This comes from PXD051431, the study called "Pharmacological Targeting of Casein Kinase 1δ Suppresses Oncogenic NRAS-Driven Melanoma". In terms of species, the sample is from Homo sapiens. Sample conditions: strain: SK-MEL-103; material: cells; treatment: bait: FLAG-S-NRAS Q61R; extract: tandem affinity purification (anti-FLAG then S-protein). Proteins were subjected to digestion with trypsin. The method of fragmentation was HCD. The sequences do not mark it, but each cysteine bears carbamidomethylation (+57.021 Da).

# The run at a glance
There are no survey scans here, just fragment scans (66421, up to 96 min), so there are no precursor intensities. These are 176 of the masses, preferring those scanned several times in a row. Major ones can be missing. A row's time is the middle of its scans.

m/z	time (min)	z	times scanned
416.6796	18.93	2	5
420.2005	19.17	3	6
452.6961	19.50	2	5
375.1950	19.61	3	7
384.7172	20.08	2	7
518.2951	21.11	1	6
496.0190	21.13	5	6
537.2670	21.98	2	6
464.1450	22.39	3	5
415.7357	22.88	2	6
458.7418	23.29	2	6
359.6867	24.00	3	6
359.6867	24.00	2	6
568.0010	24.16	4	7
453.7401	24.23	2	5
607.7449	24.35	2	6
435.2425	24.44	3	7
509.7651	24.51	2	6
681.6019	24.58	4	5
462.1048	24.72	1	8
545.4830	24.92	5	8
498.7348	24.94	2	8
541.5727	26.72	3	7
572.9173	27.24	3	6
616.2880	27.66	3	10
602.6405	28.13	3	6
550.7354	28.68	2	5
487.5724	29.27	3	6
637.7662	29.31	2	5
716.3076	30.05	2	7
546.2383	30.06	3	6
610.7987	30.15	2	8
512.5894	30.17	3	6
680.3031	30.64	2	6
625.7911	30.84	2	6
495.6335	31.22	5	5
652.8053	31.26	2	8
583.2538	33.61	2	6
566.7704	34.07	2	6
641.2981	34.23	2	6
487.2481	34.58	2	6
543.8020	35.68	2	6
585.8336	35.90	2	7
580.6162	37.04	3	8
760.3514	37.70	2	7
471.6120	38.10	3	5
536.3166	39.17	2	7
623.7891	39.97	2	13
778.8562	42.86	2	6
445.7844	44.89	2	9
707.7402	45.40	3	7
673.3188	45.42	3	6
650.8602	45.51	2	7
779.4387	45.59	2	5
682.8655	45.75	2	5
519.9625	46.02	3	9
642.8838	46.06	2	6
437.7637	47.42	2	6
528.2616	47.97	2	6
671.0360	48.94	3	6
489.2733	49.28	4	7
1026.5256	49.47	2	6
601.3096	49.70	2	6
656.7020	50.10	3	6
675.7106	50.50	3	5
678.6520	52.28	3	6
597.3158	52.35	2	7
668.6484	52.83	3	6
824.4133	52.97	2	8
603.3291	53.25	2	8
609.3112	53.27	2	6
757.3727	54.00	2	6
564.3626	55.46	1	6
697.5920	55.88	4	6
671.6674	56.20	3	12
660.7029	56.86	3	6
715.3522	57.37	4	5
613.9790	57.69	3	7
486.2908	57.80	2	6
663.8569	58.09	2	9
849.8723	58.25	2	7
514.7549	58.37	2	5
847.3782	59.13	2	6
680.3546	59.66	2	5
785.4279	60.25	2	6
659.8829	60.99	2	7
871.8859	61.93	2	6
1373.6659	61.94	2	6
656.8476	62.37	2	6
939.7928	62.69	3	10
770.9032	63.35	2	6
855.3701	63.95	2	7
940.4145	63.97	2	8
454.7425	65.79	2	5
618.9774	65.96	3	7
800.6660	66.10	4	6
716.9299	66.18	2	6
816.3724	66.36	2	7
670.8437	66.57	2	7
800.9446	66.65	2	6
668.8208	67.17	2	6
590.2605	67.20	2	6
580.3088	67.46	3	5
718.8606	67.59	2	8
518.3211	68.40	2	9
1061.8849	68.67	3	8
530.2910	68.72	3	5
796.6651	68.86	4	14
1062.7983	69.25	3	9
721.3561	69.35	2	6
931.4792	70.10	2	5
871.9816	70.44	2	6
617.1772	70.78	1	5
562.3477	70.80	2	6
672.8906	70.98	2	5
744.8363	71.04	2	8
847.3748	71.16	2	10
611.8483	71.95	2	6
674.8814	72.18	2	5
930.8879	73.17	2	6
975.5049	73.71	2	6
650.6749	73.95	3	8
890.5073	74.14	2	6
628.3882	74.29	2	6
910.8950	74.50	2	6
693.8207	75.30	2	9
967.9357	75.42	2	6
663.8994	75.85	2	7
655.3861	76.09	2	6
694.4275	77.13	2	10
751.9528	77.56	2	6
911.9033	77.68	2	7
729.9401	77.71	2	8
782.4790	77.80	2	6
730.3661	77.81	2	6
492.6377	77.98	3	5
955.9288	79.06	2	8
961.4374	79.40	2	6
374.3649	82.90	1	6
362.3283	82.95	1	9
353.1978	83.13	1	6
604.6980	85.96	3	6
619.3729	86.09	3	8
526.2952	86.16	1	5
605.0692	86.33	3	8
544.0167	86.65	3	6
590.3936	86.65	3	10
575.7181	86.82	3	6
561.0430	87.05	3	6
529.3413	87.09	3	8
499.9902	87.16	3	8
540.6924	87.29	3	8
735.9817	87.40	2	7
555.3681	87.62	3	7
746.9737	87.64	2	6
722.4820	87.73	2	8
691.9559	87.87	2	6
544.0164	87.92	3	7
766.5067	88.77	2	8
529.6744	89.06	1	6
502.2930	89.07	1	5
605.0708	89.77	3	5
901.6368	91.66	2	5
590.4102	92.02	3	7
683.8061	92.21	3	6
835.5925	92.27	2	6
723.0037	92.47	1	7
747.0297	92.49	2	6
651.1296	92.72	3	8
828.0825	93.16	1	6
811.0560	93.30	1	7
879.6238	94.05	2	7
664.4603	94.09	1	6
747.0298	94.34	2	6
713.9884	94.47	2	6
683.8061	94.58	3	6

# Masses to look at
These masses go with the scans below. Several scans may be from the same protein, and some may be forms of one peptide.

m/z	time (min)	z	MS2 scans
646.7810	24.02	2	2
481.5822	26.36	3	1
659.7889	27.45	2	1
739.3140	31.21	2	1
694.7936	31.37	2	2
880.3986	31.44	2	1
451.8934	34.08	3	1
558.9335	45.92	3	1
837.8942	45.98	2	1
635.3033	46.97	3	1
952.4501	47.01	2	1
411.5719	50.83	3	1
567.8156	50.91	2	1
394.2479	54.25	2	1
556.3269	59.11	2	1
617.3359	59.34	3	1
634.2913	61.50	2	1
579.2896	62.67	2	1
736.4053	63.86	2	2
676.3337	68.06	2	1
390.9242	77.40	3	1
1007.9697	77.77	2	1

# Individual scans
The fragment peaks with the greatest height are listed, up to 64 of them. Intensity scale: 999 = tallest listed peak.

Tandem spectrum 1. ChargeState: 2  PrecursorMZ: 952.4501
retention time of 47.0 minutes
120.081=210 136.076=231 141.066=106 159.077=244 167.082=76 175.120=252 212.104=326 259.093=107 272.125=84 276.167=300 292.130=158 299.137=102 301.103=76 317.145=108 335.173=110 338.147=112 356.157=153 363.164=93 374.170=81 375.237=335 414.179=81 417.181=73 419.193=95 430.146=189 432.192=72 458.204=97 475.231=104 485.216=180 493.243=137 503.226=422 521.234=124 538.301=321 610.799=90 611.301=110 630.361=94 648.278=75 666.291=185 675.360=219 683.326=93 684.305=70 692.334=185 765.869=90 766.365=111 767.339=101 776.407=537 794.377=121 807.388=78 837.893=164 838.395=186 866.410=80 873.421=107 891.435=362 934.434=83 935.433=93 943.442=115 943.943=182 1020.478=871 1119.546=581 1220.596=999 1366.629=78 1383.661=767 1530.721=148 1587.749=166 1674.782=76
Annotated peaks: F immonium (120.081), Y immonium (136.076), b2-H2O (141.066), b2 (159.077), y1 (175.120), b3-H2O (212.104), y2 (276.167), internal SGF (292.130), b4-H2O (299.137), b4 (317.145), b5-H2O (356.157), internal ASGF (363.164), b5 (374.170), y3 (375.237), a6 (493.243), b6-H2O (503.226), b6 (521.234), y4 (538.301), y10++ (610.799), y10++ iso1 (611.301), b7-H2O (666.291), y5 (675.360), y11-H2O++ (683.326), b7 (684.305), y11++ (692.334), y12++ (765.869), y12++ iso1 (766.365), b8-H2O (767.339), y6 (776.407), y13++ (794.377), y14++ (837.893), y14++ iso1 (838.395), b9-H2O (866.410), y15++ (873.421), y7 (891.435), precursor-H2O++ (943.442), precursor-NH3++ (943.943), y8 (1020.478), y9 (1119.546), y10 (1220.596), y11-NH3 (1366.629), y11 (1383.661), y12 (1530.721), y13 (1587.749), y14 (1674.782)
Peptide: GTASGFYTVEDTHYVTR - 0.99
Source protein: Protein flightless-1 homolog (FLII, Q13045)

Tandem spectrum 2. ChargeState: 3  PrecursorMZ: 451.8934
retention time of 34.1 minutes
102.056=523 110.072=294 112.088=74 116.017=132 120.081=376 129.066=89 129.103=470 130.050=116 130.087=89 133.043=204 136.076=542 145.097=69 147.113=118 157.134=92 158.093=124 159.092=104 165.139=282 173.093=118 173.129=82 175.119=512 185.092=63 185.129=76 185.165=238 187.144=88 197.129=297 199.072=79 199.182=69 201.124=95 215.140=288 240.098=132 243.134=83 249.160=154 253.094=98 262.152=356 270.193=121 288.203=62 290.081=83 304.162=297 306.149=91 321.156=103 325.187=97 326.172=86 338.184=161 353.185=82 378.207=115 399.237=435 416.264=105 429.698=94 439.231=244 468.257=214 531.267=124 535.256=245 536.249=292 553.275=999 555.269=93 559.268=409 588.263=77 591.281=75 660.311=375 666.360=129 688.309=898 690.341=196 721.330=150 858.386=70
Annotated peaks: E immonium (102.056), R-NH3 immonium (112.088), C(cam) immonium (133.043), Y immonium (136.076), y1-NH3 (158.093), y1 (175.119), b2 (270.193), y2-NH3 (321.156), y2 (338.184), b3 (399.237), y3 (439.231), y4-NH3 (536.249), y4 (553.275), b4 (559.268), a5 (660.311), y5 (666.360), b5 (688.309)
Peptide: RLECEINTYR - 0.99
Source protein: Keratin, type I cuticular Ha1 (KRT31, Q15323) (or a close relative), a common contaminant

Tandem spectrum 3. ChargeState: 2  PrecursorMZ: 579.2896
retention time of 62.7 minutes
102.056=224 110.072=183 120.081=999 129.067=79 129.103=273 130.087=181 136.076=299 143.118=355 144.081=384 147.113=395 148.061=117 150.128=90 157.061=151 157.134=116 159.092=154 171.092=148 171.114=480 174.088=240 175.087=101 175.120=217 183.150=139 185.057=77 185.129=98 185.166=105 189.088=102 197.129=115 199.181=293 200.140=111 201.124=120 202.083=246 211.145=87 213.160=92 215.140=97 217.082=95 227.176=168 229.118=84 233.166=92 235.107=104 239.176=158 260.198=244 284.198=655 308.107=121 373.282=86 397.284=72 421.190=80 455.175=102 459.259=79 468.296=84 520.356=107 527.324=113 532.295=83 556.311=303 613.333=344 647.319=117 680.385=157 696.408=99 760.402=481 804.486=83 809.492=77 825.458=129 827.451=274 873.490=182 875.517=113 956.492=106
Annotated peaks: E immonium (102.056), F immonium (120.081), y1-H2O (129.103), y1-NH3 (130.087), y1 (147.113), a2 (174.088), b2-NH3 (185.057), b2 (202.083), y2 (260.198), y3 (373.282), internal CFI (421.190), internal FCF (455.175), y4 (520.356), y5 (680.385), y6 (827.451), y7 (956.492)
Peptide: NSEFCFILK - 0.99
Source protein: Protein flightless-1 homolog (FLII, Q13045)

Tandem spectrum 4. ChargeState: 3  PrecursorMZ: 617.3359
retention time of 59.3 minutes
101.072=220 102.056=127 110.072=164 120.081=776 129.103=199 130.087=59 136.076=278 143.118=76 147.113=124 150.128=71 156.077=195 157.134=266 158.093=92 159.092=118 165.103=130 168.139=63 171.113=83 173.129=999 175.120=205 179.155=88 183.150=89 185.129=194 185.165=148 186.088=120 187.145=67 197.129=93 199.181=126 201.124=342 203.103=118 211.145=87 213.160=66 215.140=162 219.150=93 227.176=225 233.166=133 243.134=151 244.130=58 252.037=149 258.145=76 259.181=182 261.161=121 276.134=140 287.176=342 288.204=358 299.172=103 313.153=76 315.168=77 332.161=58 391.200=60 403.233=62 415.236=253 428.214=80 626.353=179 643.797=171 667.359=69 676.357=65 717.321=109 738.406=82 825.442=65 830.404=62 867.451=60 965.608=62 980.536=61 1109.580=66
Annotated peaks: Q immonium (101.072), E immonium (102.056), H immonium (110.072), y1-NH3 (158.093), a2 (173.129), y1 (175.120), b2 (201.124), a3 (287.176), y2 (288.204), internal NAL (299.172), b3 (315.168), y3 (403.233), internal NALE (428.214), y11-H2O++ (667.359), y11++ (676.357), y14++ (825.442), y7 (867.451), y8 (980.536), y9 (1109.580)
Peptide: TVNALEIELQAQHN(+0.98)LR - 0.80 or TVNALEIELQ(+0.98)AQHNLR - 0.15
The peaks do not settle the modification site.
Source protein: Keratin, type I cuticular Ha1 (KRT31, Q15323) (or a close relative), a common contaminant

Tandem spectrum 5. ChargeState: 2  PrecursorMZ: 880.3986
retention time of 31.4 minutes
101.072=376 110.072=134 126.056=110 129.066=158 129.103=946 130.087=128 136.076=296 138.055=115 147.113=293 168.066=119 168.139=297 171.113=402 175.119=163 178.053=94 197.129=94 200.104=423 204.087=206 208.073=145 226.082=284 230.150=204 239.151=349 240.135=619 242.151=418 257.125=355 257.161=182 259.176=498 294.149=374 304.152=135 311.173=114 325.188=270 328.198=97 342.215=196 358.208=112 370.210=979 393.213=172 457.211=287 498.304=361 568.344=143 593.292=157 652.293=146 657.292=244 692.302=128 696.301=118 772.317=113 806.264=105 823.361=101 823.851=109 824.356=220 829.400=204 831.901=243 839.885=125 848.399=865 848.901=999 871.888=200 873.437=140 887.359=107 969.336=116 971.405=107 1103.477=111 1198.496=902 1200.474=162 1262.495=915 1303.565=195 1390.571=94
Annotated peaks: Q immonium (101.072), y1-H2O (129.103), y1-NH3 (130.087), Y immonium (136.076), y1 (147.113), b2 (171.113), y2-CH4SO (230.150), b3 (242.151), internal GAQ (257.125), y2 (294.149), internal AQK (328.198), a4 (342.215), b4 (370.210), y3-CH4SO (393.213), y3 (457.211), b5 (498.304), y5-CH4SO (593.292), b12++ (652.293), y5 (657.292), y6 (772.317), y14++ (823.851), precursor-CH4SO++ (848.399), precursor-CH4SO++ iso1 (848.901), precursor-NH3++ (871.888), b8 (873.437), y7 (887.359), y10-CH4SO (1198.496), y10 (1262.495), b12 (1303.565), y11 (1390.571)
Peptide: IGAQKPYDDDAEYM(+15.99)K - 0.99
Source protein: Protein flightless-1 homolog (FLII, Q13045)

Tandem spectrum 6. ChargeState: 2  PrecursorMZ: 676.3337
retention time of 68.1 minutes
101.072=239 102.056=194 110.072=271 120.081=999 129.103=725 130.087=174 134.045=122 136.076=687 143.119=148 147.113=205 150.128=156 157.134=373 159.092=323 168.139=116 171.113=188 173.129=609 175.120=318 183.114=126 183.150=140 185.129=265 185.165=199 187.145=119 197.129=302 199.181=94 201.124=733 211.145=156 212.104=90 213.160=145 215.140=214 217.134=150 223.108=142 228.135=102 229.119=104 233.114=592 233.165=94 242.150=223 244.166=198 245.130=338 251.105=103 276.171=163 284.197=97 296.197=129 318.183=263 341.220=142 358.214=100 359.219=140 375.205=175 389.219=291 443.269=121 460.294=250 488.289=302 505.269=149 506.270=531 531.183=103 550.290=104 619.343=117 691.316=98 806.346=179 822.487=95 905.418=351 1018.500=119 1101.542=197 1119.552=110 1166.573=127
Annotated peaks: F immonium (120.081), y1 (134.045), W immonium (159.092), y2 (233.114), b2 (276.171), internal NWDD (531.183), b5 (691.316), b6 (806.346), b7 (905.418), b8 (1018.500), b9-H2O (1101.542), b9 (1119.552)
Peptide: FKNWDDVLTVD - 0.99
Source protein: Protein flightless-1 homolog (FLII, Q13045)

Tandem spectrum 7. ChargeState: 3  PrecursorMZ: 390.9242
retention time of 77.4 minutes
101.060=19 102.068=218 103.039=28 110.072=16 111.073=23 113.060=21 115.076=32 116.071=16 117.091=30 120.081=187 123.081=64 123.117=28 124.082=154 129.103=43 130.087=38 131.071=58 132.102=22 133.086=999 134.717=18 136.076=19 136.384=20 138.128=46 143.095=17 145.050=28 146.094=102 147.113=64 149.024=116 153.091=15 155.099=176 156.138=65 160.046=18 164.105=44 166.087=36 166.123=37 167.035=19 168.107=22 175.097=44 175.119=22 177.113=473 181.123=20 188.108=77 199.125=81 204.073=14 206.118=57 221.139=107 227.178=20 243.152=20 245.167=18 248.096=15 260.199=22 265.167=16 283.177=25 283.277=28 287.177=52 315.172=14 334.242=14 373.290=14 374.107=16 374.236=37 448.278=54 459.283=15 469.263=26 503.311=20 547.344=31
Annotated peaks: nothing assigned
Peptide: unassigned

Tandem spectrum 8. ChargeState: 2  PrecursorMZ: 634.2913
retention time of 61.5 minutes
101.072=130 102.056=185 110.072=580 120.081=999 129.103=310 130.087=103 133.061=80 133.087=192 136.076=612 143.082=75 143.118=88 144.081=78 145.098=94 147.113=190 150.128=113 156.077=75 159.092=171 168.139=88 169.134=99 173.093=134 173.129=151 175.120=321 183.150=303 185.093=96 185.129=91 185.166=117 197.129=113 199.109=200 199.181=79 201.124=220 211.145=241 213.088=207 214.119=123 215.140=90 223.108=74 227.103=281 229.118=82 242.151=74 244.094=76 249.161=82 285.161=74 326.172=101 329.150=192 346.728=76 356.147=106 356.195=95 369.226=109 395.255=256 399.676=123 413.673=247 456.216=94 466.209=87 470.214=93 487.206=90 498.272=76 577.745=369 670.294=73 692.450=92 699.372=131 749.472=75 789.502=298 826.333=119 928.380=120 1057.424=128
Annotated peaks: E immonium (102.056), H immonium (110.072), F immonium (120.081), Y immonium (136.076), a2 (183.150), b2 (211.145), y2 (329.150), internal PEE (356.147), y3 (466.209), b8++ (470.214), y9++ (577.745), y5 (670.294), y7 (928.380), y8 (1057.424)
Peptide: LPEEEFGHFY - 0.99
Source protein: Protein flightless-1 homolog (FLII, Q13045)

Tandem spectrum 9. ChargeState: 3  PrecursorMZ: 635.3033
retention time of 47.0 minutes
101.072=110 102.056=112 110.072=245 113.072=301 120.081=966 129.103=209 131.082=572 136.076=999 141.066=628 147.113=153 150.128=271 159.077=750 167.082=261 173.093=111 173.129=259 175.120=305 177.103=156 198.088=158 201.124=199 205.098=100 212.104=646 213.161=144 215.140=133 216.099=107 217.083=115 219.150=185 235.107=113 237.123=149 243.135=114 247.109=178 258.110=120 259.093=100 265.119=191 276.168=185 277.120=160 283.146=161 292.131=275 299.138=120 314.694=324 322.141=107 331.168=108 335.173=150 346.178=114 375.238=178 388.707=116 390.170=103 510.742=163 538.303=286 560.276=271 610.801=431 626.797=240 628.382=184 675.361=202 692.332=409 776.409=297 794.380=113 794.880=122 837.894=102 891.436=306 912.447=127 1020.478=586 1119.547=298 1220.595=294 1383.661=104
The same neutral mass as scan 1, at another charge and at about the same time. Shared peaks include scan 1's y8, y9, y10, y10++, y11, y11++, y13++ and y14++.
Annotated peaks: E immonium (102.056), H immonium (110.072), F immonium (120.081), a2 (131.082), Y immonium (136.076), b2-H2O (141.066), b2 (159.077), internal TA (173.093), internal TV-CO (173.129), y1 (175.120), internal GF-CO (177.103), internal ASG-H2O (198.088), internal TV (201.124), internal GF (205.098), b3-H2O (212.104), internal ASG (216.099), internal DT (217.083), internal YT-CO (237.123), internal YT-H2O (247.109), internal YT (265.119), y2 (276.168), internal SGF (292.131), b4-H2O (299.138), y3 (375.238), y6++ (388.707), y8++ (510.742), y4 (538.303), y9++ (560.276), y10++ (610.801), y5 (675.361), y11++ (692.332), y6 (776.409), y13++ (794.380), y13++ iso1 (794.880), y14++ (837.894), y7 (891.436), y8 (1020.478), y9 (1119.547), y10 (1220.595), y11 (1383.661)
Peptide: GTASGFYTVEDTHYVTR - 0.99
Source protein: Protein flightless-1 homolog (FLII, Q13045)

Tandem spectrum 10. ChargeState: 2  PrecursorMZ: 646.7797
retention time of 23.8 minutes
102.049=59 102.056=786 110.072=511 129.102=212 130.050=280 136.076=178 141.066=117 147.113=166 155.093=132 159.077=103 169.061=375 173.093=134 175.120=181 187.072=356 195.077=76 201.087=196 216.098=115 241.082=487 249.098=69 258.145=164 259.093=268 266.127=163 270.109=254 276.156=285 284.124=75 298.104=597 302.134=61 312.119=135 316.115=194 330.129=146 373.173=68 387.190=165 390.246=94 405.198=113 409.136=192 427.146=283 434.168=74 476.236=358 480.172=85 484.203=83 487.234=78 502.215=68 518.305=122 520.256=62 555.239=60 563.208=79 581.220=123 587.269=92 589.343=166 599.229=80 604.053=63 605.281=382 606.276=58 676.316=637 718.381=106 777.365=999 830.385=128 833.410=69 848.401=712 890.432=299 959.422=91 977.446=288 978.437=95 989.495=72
Annotated peaks: a1 (102.056), y1-H2O (129.102), y1 (147.113), a2 (159.077), b2-H2O (169.061), internal AT (173.093), b2 (187.072), internal EA (201.087), internal EE-H2O (241.082), y2-H2O (258.145), internal EE (259.093), y2 (276.156), internal EAT-H2O (284.124), b3-H2O (298.104), internal EAT (302.134), internal EEA-H2O (312.119), b3 (316.115), internal EEA (330.129), internal EATA (373.173), y3-H2O (387.190), y3 (405.198), b4-H2O (427.146), y4 (476.236), y5-H2O (587.269), b6-H2O (599.229), y5 (605.281), y6 (676.316), y7 (777.365), y8-H2O (830.385), y8 (848.401), y9 (977.446)
Peptide: EGEEATAEAEEK - 0.99
Source protein: Protein flightless-1 homolog (FLII, Q13045)

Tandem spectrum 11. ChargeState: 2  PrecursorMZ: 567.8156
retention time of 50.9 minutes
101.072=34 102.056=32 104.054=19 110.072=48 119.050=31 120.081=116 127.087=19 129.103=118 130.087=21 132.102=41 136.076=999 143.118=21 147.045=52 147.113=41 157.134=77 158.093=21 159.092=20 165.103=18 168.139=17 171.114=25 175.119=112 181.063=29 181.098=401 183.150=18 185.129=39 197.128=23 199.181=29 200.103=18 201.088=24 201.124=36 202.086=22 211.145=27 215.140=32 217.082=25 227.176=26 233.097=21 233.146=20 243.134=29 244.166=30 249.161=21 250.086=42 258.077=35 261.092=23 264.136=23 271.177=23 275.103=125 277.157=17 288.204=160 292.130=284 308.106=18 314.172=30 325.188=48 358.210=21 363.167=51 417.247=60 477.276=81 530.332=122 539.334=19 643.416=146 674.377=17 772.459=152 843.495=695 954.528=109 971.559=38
Annotated peaks: Q immonium (101.072), E immonium (102.056), Y immonium (136.076), y1-NH3 (158.093), y1 (175.119), internal II-CO (199.181), internal QA (200.103), internal AE (201.088), internal EI-CO (215.140), internal II (227.176), internal EI (243.134), a2 (264.136), y2-NH3 (271.177), b2-NH3 (275.103), y2 (288.204), b2 (292.130), internal AEI (314.172), b3 (363.167), y3 (417.247), y8-H2O++ (477.276), y4 (530.332), y5 (643.416), y6 (772.459), y7 (843.495), y8-NH3 (954.528), y8 (971.559)
Peptide: YQAEIIELR - 0.99
Source protein: Keratin, type I cuticular Ha1 (KRT31, Q15323) (or a close relative), a common contaminant

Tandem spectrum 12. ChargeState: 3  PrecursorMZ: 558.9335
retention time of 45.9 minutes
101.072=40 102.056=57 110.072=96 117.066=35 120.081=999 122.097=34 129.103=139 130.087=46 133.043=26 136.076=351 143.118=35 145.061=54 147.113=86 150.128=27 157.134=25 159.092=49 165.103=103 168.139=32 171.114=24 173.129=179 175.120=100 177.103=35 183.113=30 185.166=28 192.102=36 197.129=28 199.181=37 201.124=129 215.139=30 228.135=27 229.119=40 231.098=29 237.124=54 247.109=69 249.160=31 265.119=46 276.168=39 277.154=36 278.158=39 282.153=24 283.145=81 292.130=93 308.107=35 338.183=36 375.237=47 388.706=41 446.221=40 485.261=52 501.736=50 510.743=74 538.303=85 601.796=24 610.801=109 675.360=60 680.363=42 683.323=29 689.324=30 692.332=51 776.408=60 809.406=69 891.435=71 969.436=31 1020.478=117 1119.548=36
Relative to scan 1, the neutral mass is about 229.11 Da lighter. Recurring here: that scan's y4, y5, y6, y7, y8, y9, y10++ and y11++. Moved by the same mass: scan 1's b5 to 145.061 (b2 here), b6 to 292.130 (b3 here).
Annotated peaks: E immonium (102.056), H immonium (110.072), a2 (117.066), F immonium (120.081), Y immonium (136.076), b2 (145.061), internal TV-CO (173.129), y1 (175.120), internal TV-H2O (183.113), internal TV (201.124), internal VE (229.119), internal YT-CO (237.124), internal YT-H2O (247.109), internal YT (265.119), y2 (276.168), b3 (292.130), y5++ (338.183), y3 (375.237), y6++ (388.706), y7++ (446.221), y8-H2O++ (501.736), y8++ (510.743), y4 (538.303), y10-H2O++ (601.796), y10++ (610.801), y5 (675.360), y11-H2O++ (683.323), y11++ (692.332), y6 (776.408), y7 (891.435), y8 (1020.478), y9 (1119.548)
Peptide: SGFYTVEDTHYVTR - 0.99
Source protein: Protein flightless-1 homolog (FLII, Q13045)

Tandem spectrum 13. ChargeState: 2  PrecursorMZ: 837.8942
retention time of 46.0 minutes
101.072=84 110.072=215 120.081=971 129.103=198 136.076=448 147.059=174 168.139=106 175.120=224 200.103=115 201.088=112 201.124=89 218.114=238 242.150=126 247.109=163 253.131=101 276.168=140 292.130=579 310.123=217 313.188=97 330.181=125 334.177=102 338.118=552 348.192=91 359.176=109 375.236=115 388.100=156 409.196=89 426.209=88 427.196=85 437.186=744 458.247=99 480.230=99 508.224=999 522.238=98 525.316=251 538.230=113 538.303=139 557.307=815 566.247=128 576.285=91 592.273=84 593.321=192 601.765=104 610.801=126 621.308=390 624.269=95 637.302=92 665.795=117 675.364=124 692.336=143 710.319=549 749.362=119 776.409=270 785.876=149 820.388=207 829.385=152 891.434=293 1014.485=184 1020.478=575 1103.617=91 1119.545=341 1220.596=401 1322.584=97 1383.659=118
The same neutral mass as scan 12, at another charge and at about the same time. The peaks in common include that scan's y4, y5, y6, y7, y8, y9, y10++ and y11++.
Annotated peaks: H immonium (110.072), F immonium (120.081), Y immonium (136.076), y1 (175.120), internal TV (201.124), y2 (276.168), b3 (292.130), y3 (375.236), b4-H2O (437.186), b5-H2O (538.230), y4 (538.303), y10++ (610.801), b6-H2O (637.302), y5 (675.364), y11++ (692.336), y6 (776.409), precursor-NH3++ (829.385), y7 (891.434), y8 (1020.478), y9 (1119.545), y10 (1220.596), y11 (1383.659)
Peptide: SGFYTVEDTHYVTR - 0.99
Source protein: Protein flightless-1 homolog (FLII, Q13045)

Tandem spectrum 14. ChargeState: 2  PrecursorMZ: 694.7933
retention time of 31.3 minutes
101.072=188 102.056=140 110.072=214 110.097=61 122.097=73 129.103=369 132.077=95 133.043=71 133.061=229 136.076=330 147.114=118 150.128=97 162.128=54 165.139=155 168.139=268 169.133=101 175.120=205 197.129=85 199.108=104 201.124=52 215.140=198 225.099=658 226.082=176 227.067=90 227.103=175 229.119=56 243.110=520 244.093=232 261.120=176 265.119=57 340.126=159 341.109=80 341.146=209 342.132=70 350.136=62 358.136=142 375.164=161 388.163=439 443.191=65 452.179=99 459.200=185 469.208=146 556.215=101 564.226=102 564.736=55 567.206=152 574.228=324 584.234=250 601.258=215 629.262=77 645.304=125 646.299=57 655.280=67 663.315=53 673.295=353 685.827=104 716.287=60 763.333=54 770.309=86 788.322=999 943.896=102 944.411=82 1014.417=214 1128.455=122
Annotated peaks: Q immonium (101.072), E immonium (102.056), H immonium (110.072), y1 (133.061), Y immonium (136.076), internal PE-CO (199.108), b2 (225.099), internal PE (227.103), y2-H2O (243.110), y2-NH3 (244.093), y2 (261.120), internal PEN (341.146), internal DPE (342.132), internal YAD (350.136), y3-NH3 (358.136), y3 (375.164), b3 (388.163), b8++ (443.191), b4 (459.200), internal PENQ (469.208), b5-H2O (556.215), b10++ (564.736), b5 (574.228), y5-NH3 (584.234), y5 (601.258), a6 (645.304), b6-H2O (655.280), b6 (673.295), y6 (716.287), b7-H2O (770.309), b7 (788.322), b9 (1014.417), b10 (1128.455)
Peptide: SHYADVDPENQN - 0.99
Source protein: Sodium-coupled neutral amino acid symporter 2 (SLC38A2, Q96QD8)

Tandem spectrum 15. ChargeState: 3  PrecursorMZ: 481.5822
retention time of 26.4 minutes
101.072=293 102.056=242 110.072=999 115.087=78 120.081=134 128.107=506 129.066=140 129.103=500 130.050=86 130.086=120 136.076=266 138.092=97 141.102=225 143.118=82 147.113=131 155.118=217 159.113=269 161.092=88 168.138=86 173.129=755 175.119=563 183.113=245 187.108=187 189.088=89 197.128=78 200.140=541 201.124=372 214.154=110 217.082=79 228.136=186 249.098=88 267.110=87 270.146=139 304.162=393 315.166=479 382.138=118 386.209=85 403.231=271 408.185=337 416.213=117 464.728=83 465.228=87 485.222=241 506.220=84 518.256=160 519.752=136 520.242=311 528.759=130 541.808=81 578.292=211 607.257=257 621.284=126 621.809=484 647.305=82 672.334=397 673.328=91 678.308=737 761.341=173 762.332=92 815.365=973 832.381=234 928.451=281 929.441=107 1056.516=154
Annotated peaks: Q immonium (101.072), E immonium (102.056), H immonium (110.072), internal SV-CO (159.113), internal TS-CO (161.092), a2 (173.129), y1 (175.119), b2-H2O (183.113), internal SV (187.108), internal TS (189.088), b2 (201.124), internal SE (217.082), b3-H2O (270.146), y2 (304.162), internal SVQ (315.166), y7++ (408.185), internal TSVQ (416.213), y8++ (464.728), y8++ iso1 (465.228), y9-H2O++ (519.752), y4 (520.242), y9++ (528.759), y10++ (578.292), y5 (621.284), y11++ (621.809), y12++ (672.334), y6 (678.308), y7 (815.365), y8 (928.451), y9 (1056.516)
Peptide: VTSVQIHGTSEER - 0.99
Source protein: Msx2-interacting protein (SPEN, Q96T58)
Likely interfering peptide: NIDEHANEDVER, 3+, precursor 480.89. Ions: b2 (228.136), y3 (403.231), y4 (518.256), y5 (647.305), y6 (761.341), y7 (832.381)

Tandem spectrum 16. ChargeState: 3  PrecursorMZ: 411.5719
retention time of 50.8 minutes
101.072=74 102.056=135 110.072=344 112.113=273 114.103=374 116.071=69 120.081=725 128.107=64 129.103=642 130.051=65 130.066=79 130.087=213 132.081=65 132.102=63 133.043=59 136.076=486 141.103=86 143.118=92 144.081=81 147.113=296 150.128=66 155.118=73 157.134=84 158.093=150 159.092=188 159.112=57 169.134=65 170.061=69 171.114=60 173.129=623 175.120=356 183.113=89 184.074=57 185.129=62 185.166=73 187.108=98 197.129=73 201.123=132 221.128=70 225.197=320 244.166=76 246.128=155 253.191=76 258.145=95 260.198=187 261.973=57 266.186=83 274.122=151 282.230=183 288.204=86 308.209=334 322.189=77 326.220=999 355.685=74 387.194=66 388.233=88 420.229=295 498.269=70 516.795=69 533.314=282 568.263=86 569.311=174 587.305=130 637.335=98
Annotated peaks: E immonium (102.056), y1-H2O (129.103), y1-NH3 (130.087), C(cam) immonium (133.043), y1 (147.113), a2 (173.129), b2-H2O (183.113), b2 (201.123), y2 (260.198), y3 (420.229), y8++ (516.795), y4 (533.314), b5 (587.305)
Peptide: SLKEELLCLK - 0.50 or SLKEELICLK - 0.50
I/L variants: identical fragment masses.
Source protein: Keratin, type I cuticular Ha1 (KRT31, Q15323) (or a close relative), a common contaminant

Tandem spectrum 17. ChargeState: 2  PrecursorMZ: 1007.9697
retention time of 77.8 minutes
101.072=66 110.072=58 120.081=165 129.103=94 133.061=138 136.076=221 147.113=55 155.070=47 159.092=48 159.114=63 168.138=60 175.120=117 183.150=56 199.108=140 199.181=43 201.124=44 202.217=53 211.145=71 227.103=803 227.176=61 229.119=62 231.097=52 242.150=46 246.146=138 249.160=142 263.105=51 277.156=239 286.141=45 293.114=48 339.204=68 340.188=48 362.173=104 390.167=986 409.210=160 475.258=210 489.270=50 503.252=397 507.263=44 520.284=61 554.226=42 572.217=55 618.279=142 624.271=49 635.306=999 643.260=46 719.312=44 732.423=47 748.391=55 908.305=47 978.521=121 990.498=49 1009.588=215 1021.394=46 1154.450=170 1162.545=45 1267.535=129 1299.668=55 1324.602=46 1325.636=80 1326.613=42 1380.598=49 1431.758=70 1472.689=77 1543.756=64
Annotated peaks: F immonium (120.081), y1 (133.061), Y immonium (136.076), y2-NH3 (229.119), y2 (246.146), internal IPE (340.188), internal PEY (390.167), y3 (409.210), internal IPEY (503.252), b4 (507.263), y5-NH3 (618.279), y5 (635.306), b6-NH3 (719.312), y6 (748.391), b9 (1154.450), b10 (1267.535)
Peptide: VFIM(+15.99)DNCEELIPEYLN - 0.99
Source protein: Heat shock protein HSP 90-alpha (HSP90AA1, P07900)

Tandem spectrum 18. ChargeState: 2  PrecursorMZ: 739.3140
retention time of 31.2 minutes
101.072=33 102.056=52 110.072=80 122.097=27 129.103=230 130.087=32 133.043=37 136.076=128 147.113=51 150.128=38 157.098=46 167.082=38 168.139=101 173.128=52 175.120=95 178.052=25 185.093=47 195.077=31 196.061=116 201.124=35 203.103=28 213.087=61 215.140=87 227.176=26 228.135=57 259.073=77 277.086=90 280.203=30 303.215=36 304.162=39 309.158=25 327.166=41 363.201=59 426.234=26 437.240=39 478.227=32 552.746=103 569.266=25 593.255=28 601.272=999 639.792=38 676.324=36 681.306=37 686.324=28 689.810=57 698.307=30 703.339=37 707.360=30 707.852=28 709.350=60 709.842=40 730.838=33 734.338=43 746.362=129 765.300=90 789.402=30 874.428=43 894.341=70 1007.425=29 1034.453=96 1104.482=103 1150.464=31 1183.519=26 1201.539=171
Annotated peaks: a1 (102.056), y1 (175.120), b2-CH4SO (213.087), b2-H2O (259.073), b2 (277.086), y3 (363.201), internal PPLE (437.240), y4 (478.227), y10++ (552.746), y5 (593.255), y11++ (601.272), y7 (765.300), y8 (894.341), y9 (1007.425), y10 (1104.482), y11-H2O (1183.519), y11 (1201.539)
Peptide: EM(+15.99)PPLEGDDDTSR - 0.99
Source protein: Heat shock protein HSP 90-alpha (HSP90AA1, P07900) (or a close relative)

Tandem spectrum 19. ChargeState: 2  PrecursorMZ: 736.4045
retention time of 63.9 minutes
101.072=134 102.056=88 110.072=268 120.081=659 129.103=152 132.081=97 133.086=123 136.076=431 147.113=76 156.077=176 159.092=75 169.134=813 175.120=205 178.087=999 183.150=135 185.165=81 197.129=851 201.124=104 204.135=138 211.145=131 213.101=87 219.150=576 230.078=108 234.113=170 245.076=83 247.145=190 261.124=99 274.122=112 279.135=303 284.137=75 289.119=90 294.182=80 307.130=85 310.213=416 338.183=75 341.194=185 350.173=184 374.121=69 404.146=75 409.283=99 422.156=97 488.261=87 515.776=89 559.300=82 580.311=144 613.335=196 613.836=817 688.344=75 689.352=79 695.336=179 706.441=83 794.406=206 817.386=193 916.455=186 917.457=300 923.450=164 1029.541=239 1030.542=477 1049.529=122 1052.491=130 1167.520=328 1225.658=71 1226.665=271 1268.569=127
Annotated peaks: E immonium (102.056), H immonium (110.072), F immonium (120.081), y1-H2O (129.103), y1 (147.113), y2 (204.135), a2 (219.150), b2 (247.145), internal PVL (310.213), y3 (341.194), internal VPVL (409.283), y4 (488.261), y5 (559.300), y11++ (613.335), y6 (688.344), y7 (817.386), y8 (916.455), y9 (1029.541), y11 (1225.658)
Peptide: FVPVLVEEAFHGK - 0.99
Source protein: Protein flightless-1 homolog (FLII, Q13045)

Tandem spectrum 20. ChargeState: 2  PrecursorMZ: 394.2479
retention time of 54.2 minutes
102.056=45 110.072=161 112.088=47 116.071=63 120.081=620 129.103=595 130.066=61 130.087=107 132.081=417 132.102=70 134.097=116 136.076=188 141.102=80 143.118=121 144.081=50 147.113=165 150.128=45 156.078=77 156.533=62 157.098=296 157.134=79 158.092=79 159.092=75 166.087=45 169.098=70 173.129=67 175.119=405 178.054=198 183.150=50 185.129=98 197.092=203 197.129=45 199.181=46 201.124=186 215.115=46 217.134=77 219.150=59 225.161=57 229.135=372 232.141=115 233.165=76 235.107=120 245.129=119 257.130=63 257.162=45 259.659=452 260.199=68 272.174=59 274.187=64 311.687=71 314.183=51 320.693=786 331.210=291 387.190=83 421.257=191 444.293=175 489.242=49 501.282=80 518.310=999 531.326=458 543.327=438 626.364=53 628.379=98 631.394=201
Annotated peaks: R-NH3 immonium (112.088), F immonium (120.081), a2 (129.103), b2 (157.098), y1-NH3 (158.092), y1 (175.119), y2-NH3 (257.162), y4++ (259.659), y2 (274.187), y3 (421.257), y4-NH3 (501.282), y4 (518.310), y5 (631.394)
Peptide: GVLPFVR - 0.99
Source protein: Protein flightless-1 homolog (FLII, Q13045)

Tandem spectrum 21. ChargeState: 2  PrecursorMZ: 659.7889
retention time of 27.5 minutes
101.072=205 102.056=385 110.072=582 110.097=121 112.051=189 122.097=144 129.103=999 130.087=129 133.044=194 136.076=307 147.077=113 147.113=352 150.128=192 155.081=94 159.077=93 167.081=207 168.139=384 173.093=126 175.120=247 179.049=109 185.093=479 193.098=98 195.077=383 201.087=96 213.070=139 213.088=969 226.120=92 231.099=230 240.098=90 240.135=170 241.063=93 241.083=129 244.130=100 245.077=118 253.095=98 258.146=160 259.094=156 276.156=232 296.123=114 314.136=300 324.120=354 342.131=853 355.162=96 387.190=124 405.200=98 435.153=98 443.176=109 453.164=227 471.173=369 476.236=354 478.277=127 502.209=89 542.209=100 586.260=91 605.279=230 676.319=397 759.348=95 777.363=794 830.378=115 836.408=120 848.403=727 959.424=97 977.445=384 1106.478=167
Relative to scan 10, this peptide measures about 26.02 Da heavier. Shared peaks include that scan's y2, y3, y4, y5, y6, y7, y8 and y9. Shifted by that mass: that scan's b2 to 213.088, b3 to 342.131.
Annotated peaks: E immonium (102.056), y1-H2O (129.103), y1-NH3 (130.087), y1 (147.113), internal AT-H2O (155.081), internal AT (173.093), a2 (185.093), b2-H2O (195.077), internal EA (201.087), b2 (213.088), internal ATA-H2O (226.120), internal EE-CO (231.099), internal EE-H2O (241.083), internal ATA (244.130), y2-H2O (258.146), internal EE (259.094), y2 (276.156), a3 (314.136), b3-H2O (324.120), b3 (342.131), y3-H2O (387.190), y3 (405.200), a4 (443.176), b4-H2O (453.164), b4 (471.173), y4 (476.236), b5 (542.209), y5 (605.279), y6 (676.319), y7-H2O (759.348), y7 (777.363), y8 (848.403), y9 (977.445), y10 (1106.478)
Peptide: (+26.02)-EGEEATAEAEEK - 0.85
Source protein: Protein flightless-1 homolog (FLII, Q13045)

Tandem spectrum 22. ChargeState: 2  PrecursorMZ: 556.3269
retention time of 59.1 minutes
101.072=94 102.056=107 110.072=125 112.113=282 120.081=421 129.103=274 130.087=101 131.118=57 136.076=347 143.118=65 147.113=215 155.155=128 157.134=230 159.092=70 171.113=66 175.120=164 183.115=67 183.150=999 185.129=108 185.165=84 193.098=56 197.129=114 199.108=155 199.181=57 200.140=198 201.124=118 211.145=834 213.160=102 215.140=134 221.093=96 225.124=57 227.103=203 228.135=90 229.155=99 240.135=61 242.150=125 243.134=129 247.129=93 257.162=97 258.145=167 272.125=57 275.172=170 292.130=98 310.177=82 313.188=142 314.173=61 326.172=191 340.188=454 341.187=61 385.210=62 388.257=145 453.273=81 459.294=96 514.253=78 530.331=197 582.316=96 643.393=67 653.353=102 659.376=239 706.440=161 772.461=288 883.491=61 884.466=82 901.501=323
Annotated peaks: Q immonium (101.072), E immonium (102.056), y1-H2O (129.103), y1-NH3 (130.087), y1 (147.113), internal LA-CO (157.134), a2 (183.150), internal LA (185.129), internal PE-CO (199.108), b2 (211.145), internal EL-CO (215.140), internal EL-H2O (225.124), internal PE (227.103), internal LQ (242.150), internal EL (243.134), y2-H2O (257.162), y2-NH3 (258.145), y2 (275.172), internal ALQ (313.188), internal ELA (314.173), b3 (340.188), internal ELAA (385.210), y3 (388.257), y4 (459.294), y5 (530.331), b5 (582.316), b6 (653.353), y7 (772.461), y8-H2O (883.491), y8 (901.501)
Peptide: LPEELAALQK - 0.85 or LPELEAALQK - 0.10
The order of two neighbouring residues is in doubt.
Source protein: Protein flightless-1 homolog (FLII, Q13045)

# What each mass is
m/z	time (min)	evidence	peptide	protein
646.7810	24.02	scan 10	EGEEATAEAEEK	FLII
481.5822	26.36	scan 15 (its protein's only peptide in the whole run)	VTSVQIHGTSEER	SPEN (rests on one peptide)
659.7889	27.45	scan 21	(+26.02)-EGEEATAEAEEK	FLII
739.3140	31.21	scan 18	EM(+15.99)PPLEGDDDTSR	HSP90AA1 (or a close relative)
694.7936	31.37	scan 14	SHYADVDPENQN	SLC38A2
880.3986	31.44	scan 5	IGAQKPYDDDAEYM(+15.99)K	FLII
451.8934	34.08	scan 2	RLECEINTYR	KRT31 (or a close relative), a contaminant
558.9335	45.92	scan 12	SGFYTVEDTHYVTR	FLII
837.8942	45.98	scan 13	SGFYTVEDTHYVTR	FLII
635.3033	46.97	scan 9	GTASGFYTVEDTHYVTR	FLII
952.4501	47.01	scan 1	GTASGFYTVEDTHYVTR	FLII
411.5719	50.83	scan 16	SLKEELLCLK (I or L uncertain)	KRT31 (or a close relative), a contaminant
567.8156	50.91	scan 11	YQAEIIELR	KRT31 (or a close relative), a contaminant
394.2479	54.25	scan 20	GVLPFVR	FLII
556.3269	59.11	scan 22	LPEELAALQK	FLII
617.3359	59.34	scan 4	TVNALEIELQAQHN(+0.98)LR (site uncertain)	KRT31 (or a close relative), a contaminant
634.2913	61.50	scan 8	LPEEEFGHFY	FLII
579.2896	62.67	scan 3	NSEFCFILK	FLII
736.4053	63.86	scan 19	FVPVLVEEAFHGK	FLII
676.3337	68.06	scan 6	FKNWDDVLTVD	FLII
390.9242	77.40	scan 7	not assigned	-
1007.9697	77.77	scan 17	VFIM(+15.99)DNCEELIPEYLN	HSP90AA1

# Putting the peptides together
- Scans 1, 3, 5, 6, 8, 9, 10, 12, 13, 19, 20, 21 and 22: 10 peptides of Protein flightless-1 homolog (FLII, Q13045). These scans cover residues 5-11, 48-57, 509-521, 604-620, 835-845, 920-929, 963-974, 1081-1089 and 1148-1162 of its 1269 residues.
- Scans 2, 4, 11 and 16: 4 peptides of Keratin, type I cuticular Ha1 (KRT31, Q15323), a common contaminant. These scans cover residues 182-191, 268-276, 278-293 and 348-357 of its 416 residues. Each could also come from a close relative.
- Scans 17 and 18: 2 peptides of Heat shock protein HSP 90-alpha (HSP90AA1, P07900). These scans cover residues 368-383 and 715-727 of its 732 residues. 1 of the peptides could also come from a close relative.